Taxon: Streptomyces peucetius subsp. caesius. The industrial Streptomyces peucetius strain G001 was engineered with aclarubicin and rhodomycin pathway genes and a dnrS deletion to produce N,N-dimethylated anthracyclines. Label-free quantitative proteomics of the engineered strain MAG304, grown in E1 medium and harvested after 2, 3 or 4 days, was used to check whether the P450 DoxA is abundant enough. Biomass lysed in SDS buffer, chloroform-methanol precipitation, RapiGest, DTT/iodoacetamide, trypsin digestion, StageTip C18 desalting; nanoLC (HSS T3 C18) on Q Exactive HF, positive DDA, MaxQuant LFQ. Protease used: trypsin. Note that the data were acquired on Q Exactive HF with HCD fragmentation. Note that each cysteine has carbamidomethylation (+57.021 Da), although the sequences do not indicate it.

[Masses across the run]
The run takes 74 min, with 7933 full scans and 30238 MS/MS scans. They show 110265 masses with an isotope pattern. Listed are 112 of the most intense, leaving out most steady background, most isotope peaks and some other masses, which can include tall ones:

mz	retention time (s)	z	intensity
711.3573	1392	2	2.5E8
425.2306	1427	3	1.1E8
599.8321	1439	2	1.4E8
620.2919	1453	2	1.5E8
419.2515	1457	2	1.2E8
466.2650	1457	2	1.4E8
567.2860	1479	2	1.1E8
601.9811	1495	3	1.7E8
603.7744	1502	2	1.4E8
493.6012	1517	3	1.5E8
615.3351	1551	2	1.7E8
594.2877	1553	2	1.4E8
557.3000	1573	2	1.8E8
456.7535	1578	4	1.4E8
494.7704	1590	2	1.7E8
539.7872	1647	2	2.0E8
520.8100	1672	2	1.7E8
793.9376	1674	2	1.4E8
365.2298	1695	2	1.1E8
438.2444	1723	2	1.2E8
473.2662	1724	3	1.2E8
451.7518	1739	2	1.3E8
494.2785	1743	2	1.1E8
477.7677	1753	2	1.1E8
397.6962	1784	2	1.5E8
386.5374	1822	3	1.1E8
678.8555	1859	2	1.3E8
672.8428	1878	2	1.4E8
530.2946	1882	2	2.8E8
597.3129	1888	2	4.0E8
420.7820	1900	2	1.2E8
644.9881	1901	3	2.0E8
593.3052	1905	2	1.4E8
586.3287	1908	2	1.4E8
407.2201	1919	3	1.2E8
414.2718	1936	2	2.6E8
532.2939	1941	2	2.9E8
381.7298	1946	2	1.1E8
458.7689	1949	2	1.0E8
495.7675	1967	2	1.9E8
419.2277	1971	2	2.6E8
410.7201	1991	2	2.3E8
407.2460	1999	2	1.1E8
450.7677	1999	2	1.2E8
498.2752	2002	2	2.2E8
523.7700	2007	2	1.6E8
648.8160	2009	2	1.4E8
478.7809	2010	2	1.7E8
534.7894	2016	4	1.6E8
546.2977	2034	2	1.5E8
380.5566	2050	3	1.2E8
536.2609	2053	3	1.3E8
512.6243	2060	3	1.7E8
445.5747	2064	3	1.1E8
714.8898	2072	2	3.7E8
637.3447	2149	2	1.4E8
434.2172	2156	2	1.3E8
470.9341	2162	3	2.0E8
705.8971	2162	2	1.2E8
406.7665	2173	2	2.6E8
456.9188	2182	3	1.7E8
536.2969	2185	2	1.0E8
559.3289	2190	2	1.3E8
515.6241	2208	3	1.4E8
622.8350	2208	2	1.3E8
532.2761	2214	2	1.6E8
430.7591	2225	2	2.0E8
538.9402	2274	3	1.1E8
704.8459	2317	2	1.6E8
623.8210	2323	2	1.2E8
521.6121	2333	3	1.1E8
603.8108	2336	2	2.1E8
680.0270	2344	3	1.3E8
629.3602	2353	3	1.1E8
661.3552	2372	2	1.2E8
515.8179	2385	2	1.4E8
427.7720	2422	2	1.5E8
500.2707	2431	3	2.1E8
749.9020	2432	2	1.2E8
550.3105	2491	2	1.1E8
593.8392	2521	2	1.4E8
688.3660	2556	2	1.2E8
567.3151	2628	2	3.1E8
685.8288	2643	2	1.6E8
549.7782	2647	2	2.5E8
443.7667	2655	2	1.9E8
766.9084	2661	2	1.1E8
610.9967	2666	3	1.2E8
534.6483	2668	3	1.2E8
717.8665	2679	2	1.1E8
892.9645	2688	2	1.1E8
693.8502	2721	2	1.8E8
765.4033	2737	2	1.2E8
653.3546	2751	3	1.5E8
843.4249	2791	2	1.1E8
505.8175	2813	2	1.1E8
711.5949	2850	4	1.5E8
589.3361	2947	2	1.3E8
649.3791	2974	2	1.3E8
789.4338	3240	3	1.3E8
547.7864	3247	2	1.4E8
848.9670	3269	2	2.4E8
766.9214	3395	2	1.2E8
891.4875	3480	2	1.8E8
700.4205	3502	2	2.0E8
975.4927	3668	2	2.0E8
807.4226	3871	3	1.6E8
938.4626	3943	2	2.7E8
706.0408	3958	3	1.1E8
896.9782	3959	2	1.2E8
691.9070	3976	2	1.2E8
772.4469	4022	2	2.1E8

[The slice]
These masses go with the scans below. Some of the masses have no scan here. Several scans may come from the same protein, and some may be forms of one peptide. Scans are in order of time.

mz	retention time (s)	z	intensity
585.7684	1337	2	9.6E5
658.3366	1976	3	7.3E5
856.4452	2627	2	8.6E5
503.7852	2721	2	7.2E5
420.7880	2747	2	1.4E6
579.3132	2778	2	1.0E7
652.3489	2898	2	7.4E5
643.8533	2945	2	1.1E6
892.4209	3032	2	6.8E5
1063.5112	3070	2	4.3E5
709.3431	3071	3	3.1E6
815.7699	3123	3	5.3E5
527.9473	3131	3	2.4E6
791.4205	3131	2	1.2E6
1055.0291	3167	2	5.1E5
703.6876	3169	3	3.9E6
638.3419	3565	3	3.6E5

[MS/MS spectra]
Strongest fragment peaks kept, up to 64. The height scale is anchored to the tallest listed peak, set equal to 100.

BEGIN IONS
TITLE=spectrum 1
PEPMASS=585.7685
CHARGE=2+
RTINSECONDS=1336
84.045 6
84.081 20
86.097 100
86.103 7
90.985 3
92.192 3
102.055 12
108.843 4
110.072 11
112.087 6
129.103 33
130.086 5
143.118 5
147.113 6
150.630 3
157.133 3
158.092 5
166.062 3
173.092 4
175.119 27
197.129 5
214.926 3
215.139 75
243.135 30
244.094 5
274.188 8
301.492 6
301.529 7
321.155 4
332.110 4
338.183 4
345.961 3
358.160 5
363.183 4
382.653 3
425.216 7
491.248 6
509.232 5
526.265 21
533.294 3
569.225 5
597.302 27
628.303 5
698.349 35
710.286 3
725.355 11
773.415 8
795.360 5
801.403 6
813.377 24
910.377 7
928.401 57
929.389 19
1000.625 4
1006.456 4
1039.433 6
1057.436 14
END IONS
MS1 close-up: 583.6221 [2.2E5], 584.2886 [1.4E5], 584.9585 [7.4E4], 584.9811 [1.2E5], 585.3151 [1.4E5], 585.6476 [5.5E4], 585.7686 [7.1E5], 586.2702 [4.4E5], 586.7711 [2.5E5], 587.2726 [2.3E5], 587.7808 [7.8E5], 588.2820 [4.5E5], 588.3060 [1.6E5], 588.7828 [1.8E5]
Peptide: LEDDTATSYR (confidence 99%)
Matched peaks: 86.097 is immonium L/I, 215.139 is a2, 928.401 is y8, 698.349 is y6, 243.135 is b2, 175.119 is y1, 597.302 is y5, 813.377 is y7, 526.265 is y4, 102.055 is immonium E, 425.216 is y3, 84.045 is immonium E-H2O, 112.087 is immonium R-NH3, 1039.433 is y9-H2O, 795.360 is y7-H2O, 509.232 is y4-NH3, 358.160 is b3, 158.092 is y1-NH3, 338.183 is y2, 173.092 is internal TA, 332.110 is internal DDT, 321.155 is y2-NH3

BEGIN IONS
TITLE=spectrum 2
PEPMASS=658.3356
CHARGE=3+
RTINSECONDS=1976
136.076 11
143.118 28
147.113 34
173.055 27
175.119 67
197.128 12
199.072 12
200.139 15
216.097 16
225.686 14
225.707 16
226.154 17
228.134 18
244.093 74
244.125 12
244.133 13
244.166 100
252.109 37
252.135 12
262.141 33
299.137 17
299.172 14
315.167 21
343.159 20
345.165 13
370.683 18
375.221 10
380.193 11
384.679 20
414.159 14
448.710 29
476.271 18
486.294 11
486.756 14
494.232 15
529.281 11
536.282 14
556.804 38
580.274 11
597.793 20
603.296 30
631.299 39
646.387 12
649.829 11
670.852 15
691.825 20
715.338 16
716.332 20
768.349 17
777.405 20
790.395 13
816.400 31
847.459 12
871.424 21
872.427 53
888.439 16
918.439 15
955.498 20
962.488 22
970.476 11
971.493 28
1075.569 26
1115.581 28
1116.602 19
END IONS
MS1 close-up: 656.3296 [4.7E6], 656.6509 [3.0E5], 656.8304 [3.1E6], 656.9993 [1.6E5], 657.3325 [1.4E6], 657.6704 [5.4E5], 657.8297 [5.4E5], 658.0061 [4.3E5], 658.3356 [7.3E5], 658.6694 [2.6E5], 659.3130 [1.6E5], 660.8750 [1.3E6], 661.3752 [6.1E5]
Peptide: HNLEHHQLGQMGLTLDK selected as M+2 (confidence 99%)
Matched peaks: 631.299 is b5, 252.109 is b2, 147.113 is y1, 262.141 is y2, 603.296 is a5, 448.710 is b7²⁺, 1075.569 is y10, 962.488 is y9, 597.793 is b10²⁺, 777.405 is y7, 691.825 is b12²⁺, 384.679 is b6²⁺, 476.271 is y4, 768.349 is b6, 888.439 is y8-NH3, 670.852 is y12²⁺, 494.232 is b4, 299.172 is internal QLG, 244.133 is y2-H2O, 646.387 is y6, 529.281 is y10-H2O²⁺, 380.193 is internal LEH, 375.221 is y3

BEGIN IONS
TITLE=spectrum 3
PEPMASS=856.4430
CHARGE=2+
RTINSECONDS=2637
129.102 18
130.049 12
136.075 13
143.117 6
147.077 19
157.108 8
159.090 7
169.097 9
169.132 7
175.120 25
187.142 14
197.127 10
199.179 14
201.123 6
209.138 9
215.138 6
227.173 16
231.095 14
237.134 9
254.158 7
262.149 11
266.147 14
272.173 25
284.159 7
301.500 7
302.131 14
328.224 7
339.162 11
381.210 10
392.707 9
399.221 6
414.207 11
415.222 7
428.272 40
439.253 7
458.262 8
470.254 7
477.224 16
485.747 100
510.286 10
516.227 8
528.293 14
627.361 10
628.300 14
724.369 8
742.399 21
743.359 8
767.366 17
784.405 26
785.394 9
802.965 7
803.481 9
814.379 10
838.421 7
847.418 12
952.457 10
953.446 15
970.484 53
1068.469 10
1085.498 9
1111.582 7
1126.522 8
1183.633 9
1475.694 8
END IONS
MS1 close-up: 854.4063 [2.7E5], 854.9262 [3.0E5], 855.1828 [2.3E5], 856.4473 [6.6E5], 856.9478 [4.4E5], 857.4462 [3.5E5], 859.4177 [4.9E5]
Peptide: LLTEAVDWPGSDRPR (confidence 99%)
Matched peaks: 485.747 is y8²⁺, 970.484 is y8, 428.272 is y3, 784.405 is y7, 272.173 is y2, 175.120 is y1, 742.399 is b7, 227.173 is b2, 953.446 is y8-NH3, 199.179 is a2, 187.142 is internal LT-CO, 231.095 is internal TE, 197.127 is internal LT-H2O, 510.286 is b5-H2O, 1085.498 is y9, 392.707 is y7²⁺, 743.359 is y13²⁺, 157.108 is y1-H2O, 159.090 is immonium W, 439.253 is b4-H2O, 328.224 is b3, 215.138 is internal LT

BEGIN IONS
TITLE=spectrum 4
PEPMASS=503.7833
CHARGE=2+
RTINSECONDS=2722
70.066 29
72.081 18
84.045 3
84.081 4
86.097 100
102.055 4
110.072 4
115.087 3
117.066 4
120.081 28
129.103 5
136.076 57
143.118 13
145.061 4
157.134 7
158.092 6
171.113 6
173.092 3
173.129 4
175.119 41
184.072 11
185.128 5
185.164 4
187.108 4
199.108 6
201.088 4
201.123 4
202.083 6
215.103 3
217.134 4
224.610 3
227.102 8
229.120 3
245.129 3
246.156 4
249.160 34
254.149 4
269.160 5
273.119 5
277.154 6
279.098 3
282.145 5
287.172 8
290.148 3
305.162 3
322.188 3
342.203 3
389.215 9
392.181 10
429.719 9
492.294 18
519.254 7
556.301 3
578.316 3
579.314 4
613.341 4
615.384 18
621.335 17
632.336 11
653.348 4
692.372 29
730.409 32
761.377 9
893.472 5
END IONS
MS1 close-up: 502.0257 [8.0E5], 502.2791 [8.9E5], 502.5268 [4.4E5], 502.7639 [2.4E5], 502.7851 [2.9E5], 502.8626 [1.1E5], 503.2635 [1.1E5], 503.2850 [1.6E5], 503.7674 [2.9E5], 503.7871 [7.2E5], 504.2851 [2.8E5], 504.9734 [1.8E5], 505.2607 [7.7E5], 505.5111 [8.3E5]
Peptide: LYDLIVDR (confidence 99%)
From: SurA N-terminal domain-containing protein (OGH68_14280, A0ABY6I6A4)
Matched peaks: 86.097 is immonium L/I, 136.076 is immonium Y, 175.119 is y1, 249.160 is a2, 730.409 is y6, 72.081 is immonium V, 615.384 is y5, 392.181 is b3, 389.215 is y3, 277.154 is b2, 158.092 is y1-NH3, 893.472 is y7, 273.119 is y2-NH3, 201.123 is internal DL-CO, 187.108 is internal VD-CO, 215.103 is internal VD, 342.203 is internal DLI, 279.098 is internal YD, 229.120 is internal DL, 290.148 is y2

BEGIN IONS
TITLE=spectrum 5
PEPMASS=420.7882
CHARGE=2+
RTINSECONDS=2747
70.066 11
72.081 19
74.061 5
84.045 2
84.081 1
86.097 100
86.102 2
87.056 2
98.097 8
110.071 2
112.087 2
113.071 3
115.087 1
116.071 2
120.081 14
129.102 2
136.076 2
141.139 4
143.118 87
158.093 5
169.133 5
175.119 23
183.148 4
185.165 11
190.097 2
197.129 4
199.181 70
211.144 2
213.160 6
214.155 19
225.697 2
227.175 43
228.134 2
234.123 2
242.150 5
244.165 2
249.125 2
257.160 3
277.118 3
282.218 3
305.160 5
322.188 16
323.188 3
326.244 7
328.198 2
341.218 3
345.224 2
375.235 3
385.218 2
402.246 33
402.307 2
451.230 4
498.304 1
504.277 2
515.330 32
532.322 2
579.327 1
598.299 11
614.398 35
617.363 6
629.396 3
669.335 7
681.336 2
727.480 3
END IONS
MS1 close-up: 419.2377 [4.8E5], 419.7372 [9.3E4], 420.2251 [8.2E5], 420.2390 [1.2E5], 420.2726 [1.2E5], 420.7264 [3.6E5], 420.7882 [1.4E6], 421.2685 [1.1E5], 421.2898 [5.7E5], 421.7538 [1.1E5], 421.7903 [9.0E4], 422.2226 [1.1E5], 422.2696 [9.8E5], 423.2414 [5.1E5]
Peptide: LLVLGAVR (confidence 99%)
From: PadR family transcriptional regulator (OGH68_20360, A0ABY6I9F8)
Matched peaks: 86.097 is immonium L/I, 199.181 is a2, 227.175 is b2, 614.398 is y6, 402.246 is y4, 515.330 is y5, 175.119 is y1, 72.081 is immonium V, 185.165 is internal LV-CO, 326.244 is b3, 213.160 is internal LV, 158.093 is y1-NH3, 242.150 is internal LGA, 257.160 is y2-NH3, 727.480 is y7, 341.218 is internal VLGA, 385.218 is y4-NH3, 345.224 is y3, 112.087 is immonium R-NH3, 228.134 is internal GAV, 328.198 is y3-NH3, 498.304 is y5-NH3

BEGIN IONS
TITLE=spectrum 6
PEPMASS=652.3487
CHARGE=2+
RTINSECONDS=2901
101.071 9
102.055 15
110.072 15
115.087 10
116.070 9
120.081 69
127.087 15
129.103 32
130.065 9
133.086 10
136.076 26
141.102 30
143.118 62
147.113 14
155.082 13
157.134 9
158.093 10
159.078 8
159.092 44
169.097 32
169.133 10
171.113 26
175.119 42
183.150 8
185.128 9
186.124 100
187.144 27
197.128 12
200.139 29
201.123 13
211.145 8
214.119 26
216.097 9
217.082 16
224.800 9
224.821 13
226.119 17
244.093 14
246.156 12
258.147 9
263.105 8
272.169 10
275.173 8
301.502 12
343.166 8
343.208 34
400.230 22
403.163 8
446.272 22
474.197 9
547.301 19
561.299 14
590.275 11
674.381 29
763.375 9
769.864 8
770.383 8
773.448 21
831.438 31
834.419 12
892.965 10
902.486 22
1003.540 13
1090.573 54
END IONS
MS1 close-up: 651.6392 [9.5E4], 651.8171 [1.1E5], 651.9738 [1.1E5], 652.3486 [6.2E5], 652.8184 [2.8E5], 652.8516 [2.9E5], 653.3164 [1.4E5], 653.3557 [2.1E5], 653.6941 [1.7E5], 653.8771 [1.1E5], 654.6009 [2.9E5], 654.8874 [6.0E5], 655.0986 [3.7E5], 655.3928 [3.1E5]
Peptide: NVSTEVLDSIAR (confidence 99%)
Matched peaks: 186.124 is a2, 1090.573 is y10, 175.119 is y1, 674.381 is y6, 214.119 is b2, 902.486 is y8, 446.272 is y4, 773.448 is y7, 102.055 is immonium E, 561.299 is y5, 1003.540 is y9, 246.156 is y2, 158.093 is y1-NH3
Apparently also in the isolation window: TDWAPLYDPAR [z=2] - 217.082 is b2, 343.208 is y3, 403.163 is b3, 474.197 is b4, 831.438 is y7

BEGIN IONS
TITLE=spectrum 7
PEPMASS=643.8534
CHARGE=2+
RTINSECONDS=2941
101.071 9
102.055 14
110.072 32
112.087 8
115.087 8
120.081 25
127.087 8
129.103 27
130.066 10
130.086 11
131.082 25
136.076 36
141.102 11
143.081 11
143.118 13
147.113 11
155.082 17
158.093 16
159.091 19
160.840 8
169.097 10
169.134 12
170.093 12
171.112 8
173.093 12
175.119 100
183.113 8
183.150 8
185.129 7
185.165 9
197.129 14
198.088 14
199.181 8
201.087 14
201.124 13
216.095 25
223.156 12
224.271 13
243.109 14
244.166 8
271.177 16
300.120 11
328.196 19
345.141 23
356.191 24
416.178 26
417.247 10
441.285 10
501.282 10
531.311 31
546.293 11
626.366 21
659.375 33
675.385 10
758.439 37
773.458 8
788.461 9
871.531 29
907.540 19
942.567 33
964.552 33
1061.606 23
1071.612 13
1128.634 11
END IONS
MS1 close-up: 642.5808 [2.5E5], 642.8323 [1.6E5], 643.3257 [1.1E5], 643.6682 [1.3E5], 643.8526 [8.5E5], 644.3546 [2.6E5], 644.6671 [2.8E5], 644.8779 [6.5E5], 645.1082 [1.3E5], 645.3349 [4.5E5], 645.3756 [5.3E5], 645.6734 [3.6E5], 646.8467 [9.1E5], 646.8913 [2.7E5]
Peptide: no reliable match

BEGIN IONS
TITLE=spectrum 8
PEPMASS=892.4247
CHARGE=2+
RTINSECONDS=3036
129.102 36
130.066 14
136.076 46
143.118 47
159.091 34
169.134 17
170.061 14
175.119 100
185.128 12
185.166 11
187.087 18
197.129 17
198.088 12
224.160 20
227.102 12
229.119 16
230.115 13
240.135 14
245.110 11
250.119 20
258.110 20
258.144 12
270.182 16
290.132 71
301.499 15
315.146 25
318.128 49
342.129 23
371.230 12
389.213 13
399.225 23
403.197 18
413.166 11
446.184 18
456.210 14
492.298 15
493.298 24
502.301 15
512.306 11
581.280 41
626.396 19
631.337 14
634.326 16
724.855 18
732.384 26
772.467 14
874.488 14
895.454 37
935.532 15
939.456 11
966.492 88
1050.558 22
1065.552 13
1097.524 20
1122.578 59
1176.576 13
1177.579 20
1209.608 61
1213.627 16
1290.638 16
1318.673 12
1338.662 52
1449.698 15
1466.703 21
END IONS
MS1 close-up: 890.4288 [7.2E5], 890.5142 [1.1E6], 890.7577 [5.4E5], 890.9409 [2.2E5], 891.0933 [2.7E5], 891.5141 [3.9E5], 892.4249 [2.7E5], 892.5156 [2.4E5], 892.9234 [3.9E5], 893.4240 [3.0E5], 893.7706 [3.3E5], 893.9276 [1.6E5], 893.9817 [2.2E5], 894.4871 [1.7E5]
Peptide: MWQESGVAYTELVDR (confidence 99%)
Matched peaks: 175.119 is y1, 966.492 is y8, 290.132 is a2, 1209.608 is y11, 1122.578 is y10, 1338.662 is y12, 318.128 is b2, 136.076 is immonium Y, 895.454 is y7, 159.091 is immonium W, 732.384 is y6, 315.146 is internal WQ, 1466.703 is y13, 258.110 is internal QE, 446.184 is b3, 724.855 is y13-H2O²⁺, 1449.698 is y13-NH3, 502.301 is y4, 631.337 is y5, 389.213 is y3, 1065.552 is y9, 230.115 is internal QE-CO

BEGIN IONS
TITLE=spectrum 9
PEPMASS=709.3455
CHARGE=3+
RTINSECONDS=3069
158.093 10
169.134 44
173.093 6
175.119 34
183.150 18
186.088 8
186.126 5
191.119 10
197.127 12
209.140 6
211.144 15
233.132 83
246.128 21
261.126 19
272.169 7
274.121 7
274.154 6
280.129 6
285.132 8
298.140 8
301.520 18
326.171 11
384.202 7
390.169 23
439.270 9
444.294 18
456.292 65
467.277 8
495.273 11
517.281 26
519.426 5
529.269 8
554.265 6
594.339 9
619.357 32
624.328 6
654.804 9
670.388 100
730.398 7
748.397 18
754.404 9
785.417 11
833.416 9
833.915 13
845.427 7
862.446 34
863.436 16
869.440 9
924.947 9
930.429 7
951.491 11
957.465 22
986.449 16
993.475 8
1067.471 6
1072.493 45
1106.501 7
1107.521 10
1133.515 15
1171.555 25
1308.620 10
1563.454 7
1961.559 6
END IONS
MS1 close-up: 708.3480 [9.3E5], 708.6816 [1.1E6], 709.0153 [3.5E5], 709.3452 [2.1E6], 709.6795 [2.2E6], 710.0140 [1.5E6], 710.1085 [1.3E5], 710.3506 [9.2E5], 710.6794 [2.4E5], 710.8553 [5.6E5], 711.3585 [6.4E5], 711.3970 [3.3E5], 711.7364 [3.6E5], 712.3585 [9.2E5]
Peptide: M(ox)IEAPIFHVN(deam)GDDPEAVVR (confidence 99%)
Matched peaks: 670.388 is y6, 233.132 is a2, 1072.493 is y10, 175.119 is y1, 1171.555 is y11, 390.169 is b3, 957.465 is y9, 261.126 is b2, 183.150 is internal PI-CO, 444.294 is y4, 211.144 is internal PI, 833.915 is y15²⁺ M+1, 197.127 is b2-CH4SO, 326.171 is b3-CH4SO, 785.417 is y7, 495.273 is internal PIFH, 1308.620 is y12, 158.093 is y1-NH3, 833.416 is y15²⁺, 594.339 is internal PIFHV, 924.947 is y17-NH3²⁺, 298.140 is internal EAP, 384.202 is y7-H2O²⁺, 280.129 is internal EAP-H2O

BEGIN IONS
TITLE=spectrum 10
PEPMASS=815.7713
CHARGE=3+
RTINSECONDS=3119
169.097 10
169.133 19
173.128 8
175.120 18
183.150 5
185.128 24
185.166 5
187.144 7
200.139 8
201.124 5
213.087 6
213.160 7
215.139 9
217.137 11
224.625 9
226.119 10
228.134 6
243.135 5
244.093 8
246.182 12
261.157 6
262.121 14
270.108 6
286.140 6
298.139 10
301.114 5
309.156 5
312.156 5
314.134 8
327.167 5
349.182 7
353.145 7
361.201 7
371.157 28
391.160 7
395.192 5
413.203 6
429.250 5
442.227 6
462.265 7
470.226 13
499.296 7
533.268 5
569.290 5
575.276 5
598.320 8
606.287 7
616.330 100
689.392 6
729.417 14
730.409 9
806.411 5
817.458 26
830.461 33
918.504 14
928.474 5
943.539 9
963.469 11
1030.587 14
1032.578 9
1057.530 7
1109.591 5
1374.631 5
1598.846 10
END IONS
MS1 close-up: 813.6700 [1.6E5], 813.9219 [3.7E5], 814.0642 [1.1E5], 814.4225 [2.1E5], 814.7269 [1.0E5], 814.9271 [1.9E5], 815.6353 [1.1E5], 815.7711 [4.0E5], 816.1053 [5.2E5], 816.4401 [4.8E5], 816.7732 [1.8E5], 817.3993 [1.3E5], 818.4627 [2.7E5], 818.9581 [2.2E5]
Peptide: unknown

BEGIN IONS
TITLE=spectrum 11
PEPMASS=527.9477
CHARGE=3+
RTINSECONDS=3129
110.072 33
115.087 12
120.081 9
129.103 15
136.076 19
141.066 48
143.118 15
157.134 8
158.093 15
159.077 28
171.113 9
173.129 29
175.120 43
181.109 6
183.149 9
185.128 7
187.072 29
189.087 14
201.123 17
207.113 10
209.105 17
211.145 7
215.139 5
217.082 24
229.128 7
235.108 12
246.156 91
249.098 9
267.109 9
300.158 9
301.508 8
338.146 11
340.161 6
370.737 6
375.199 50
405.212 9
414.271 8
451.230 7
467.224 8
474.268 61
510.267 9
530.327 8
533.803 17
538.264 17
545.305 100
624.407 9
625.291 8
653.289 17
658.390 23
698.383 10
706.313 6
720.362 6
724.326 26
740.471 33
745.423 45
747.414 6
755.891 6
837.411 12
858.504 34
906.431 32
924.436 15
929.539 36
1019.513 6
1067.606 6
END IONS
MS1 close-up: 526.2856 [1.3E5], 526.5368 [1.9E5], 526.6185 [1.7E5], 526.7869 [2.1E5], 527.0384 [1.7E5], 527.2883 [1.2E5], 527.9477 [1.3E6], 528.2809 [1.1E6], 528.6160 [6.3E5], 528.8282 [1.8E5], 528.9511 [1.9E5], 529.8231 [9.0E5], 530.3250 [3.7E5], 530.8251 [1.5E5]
Peptide: ADSLEHALSLAVEAR (confidence 99%)
Matched peaks: 545.305 is y5, 246.156 is y2, 474.268 is y4, 375.199 is y3, 745.423 is y7, 175.120 is y1, 929.539 is y9, 858.504 is y8, 110.072 is immonium H, 906.431 is b9-H2O, 173.129 is internal SL-CO, 187.072 is b2, 159.077 is a2, 724.326 is b7, 658.390 is y6, 653.289 is b6, 533.803 is y10²⁺, 201.123 is internal SL, 209.105 is internal HA, 143.118 is internal AV-CO, 924.436 is b9, 158.093 is y1-NH3, 837.411 is b8, 338.146 is internal EHA, 698.383 is y13²⁺, 267.109 is internal EH, 171.113 is internal AV, 300.158 is internal AVE, 249.098 is internal EH-H2O, 510.267 is b10-H2O²⁺, 467.224 is internal SLEH, 157.134 is internal AL-CO, 625.291 is a6, 185.128 is internal AL, 451.230 is internal LEHA, 229.128 is y2-NH3, 755.891 is y14²⁺, 706.313 is b7-H2O, 1019.513 is b10-H2O, 181.109 is internal HA-CO

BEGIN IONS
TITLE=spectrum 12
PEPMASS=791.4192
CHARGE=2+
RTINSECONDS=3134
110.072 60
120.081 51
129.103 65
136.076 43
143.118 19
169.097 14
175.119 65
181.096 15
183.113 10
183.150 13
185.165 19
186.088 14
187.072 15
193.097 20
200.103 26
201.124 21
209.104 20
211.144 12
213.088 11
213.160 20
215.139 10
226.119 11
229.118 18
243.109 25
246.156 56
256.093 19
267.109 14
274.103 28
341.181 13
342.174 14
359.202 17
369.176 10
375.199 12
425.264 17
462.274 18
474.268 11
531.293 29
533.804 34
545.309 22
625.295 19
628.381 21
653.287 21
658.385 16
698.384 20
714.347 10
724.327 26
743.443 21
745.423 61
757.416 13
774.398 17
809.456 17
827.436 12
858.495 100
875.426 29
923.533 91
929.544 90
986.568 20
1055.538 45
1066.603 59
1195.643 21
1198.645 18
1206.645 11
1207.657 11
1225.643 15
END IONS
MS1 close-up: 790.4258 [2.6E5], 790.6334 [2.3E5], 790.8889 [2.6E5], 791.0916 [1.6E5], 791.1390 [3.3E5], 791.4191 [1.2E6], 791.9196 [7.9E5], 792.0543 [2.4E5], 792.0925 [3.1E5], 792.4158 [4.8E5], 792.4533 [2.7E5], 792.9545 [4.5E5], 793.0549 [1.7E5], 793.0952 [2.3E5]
Same neutral mass as scan 11, in a different charge state and at about the same time. Recurring here: scan 11's y3, y4, y5, y6, y7, y9, y10²⁺ and y13²⁺.
Peptide: ADSLEHALSLAVEAR (confidence 99%)
Matched peaks: 929.544 is y9, 175.119 is y1, 745.423 is y7, 110.072 is immonium H, 1066.603 is y10, 246.156 is y2, 533.804 is y10²⁺, 274.103 is b3, 724.327 is b7, 545.309 is y5, 1195.643 is y11, 653.287 is b6, 201.124 is internal SL, 209.104 is internal HA, 698.384 is y13²⁺, 625.295 is a6, 256.093 is b3-H2O, 229.118 is internal VE, 658.385 is y6, 187.072 is b2, 267.109 is internal EH, 375.199 is y3, 474.268 is y4, 183.113 is internal SL-H2O, 369.176 is b4-H2O

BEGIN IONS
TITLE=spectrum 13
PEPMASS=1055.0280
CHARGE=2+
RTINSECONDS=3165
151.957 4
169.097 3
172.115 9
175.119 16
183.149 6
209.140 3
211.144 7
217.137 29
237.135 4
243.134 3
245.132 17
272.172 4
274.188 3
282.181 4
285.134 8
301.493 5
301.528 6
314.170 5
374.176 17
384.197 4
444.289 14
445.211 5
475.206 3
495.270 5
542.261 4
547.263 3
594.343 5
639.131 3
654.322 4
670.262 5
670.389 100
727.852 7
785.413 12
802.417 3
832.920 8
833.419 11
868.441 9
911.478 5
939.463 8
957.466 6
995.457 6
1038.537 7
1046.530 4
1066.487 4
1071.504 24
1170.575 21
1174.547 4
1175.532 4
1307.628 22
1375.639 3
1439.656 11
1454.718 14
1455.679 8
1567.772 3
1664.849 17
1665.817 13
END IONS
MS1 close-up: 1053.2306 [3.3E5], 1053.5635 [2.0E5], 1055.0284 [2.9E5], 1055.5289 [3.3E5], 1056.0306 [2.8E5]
Relative to scan 9, this peptide measures about 16.97 Da lighter. Shared peaks include scan 9's y1, y4, y6, y7 and y9.
Peptide: MIEAPIFHVNGDDPEAVVR (confidence 99%)
Matched peaks: 670.389 is y6, 217.137 is a2, 1071.504 is y10, 1307.628 is y12, 1170.575 is y11, 374.176 is b3, 245.132 is b2, 1664.849 is y15, 175.119 is y1, 1454.718 is y13, 444.289 is y4, 785.413 is y7, 833.419 is y15²⁺ M+1, 1439.656 is b13, 868.441 is y16²⁺, 832.920 is y15²⁺, 285.134 is internal FH, 939.463 is b8, 1038.537 is b9, 211.144 is internal PI, 727.852 is y13²⁺, 183.149 is internal PI-CO, 957.466 is y9, 594.343 is internal PIFHV, 445.211 is b4, 495.270 is internal PIFH, 314.170 is internal IEA, 911.478 is a8, 542.261 is b5, 282.181 is internal API, 654.322 is y12²⁺, 237.135 is internal HV, 1046.530 is p-NH3²⁺, 169.097 is internal AP, 243.134 is internal IE, 1567.772 is y14, 274.188 is y2, 209.140 is internal HV-CO, 802.417 is b7

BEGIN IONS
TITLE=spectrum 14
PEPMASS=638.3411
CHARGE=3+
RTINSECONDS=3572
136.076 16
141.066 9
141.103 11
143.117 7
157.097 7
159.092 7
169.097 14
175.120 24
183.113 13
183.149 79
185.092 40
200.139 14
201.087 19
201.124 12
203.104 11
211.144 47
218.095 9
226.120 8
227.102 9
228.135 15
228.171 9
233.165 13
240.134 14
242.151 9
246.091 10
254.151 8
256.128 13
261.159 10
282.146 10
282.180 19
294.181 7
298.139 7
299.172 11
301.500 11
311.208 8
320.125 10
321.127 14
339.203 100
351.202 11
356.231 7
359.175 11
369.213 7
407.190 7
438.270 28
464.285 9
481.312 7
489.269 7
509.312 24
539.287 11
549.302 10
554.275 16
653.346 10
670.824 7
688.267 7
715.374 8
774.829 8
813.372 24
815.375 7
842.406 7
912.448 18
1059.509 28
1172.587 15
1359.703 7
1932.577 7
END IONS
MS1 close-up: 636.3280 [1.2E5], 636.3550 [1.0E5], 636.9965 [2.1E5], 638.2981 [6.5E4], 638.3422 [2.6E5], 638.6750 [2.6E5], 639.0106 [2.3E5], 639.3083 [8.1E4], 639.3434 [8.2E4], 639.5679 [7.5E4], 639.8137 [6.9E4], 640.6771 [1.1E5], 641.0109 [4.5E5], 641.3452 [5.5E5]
Peptide: TTAPLASVLFVCVHNAGR (confidence 99%)
Matched peaks: 185.092 is b2-H2O, 1059.509 is y9, 813.372 is y7, 175.120 is y1, 282.180 is internal APL, 912.448 is y8, 554.275 is y5, 1172.587 is y10, 256.128 is b3-H2O, 203.104 is b2, 359.175 is internal VCV, 653.346 is y6, 715.374 is y13²⁺, 407.190 is y7²⁺, 369.213 is internal PLAS

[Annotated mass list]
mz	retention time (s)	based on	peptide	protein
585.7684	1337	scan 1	LEDDTATSYR	-
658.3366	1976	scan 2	HNLEHHQLGQMGLTLDK selected as M+2	-
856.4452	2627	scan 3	LLTEAVDWPGSDRPR	-
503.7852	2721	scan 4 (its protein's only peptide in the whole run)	LYDLIVDR	SurA N-terminal domain-containing protein (A0ABY6I6A4) (rests on one peptide)
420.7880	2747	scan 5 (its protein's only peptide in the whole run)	LLVLGAVR	PadR family transcriptional regulator (A0ABY6I9F8) (rests on one peptide)
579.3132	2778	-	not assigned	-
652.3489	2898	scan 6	NVSTEVLDSIAR	-
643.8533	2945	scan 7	not assigned	-
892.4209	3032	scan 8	MWQESGVAYTELVDR	-
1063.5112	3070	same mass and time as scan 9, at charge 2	M(ox)IEAPIFHVN(deam)GDDPEAVVR	-
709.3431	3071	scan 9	M(ox)IEAPIFHVN(deam)GDDPEAVVR	-
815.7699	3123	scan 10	not assigned	-
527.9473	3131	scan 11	ADSLEHALSLAVEAR	-
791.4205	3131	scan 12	ADSLEHALSLAVEAR	-
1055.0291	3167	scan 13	MIEAPIFHVNGDDPEAVVR	-
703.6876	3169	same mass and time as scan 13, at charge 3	MIEAPIFHVNGDDPEAVVR	-
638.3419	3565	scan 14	TTAPLASVLFVCVHNAGR	-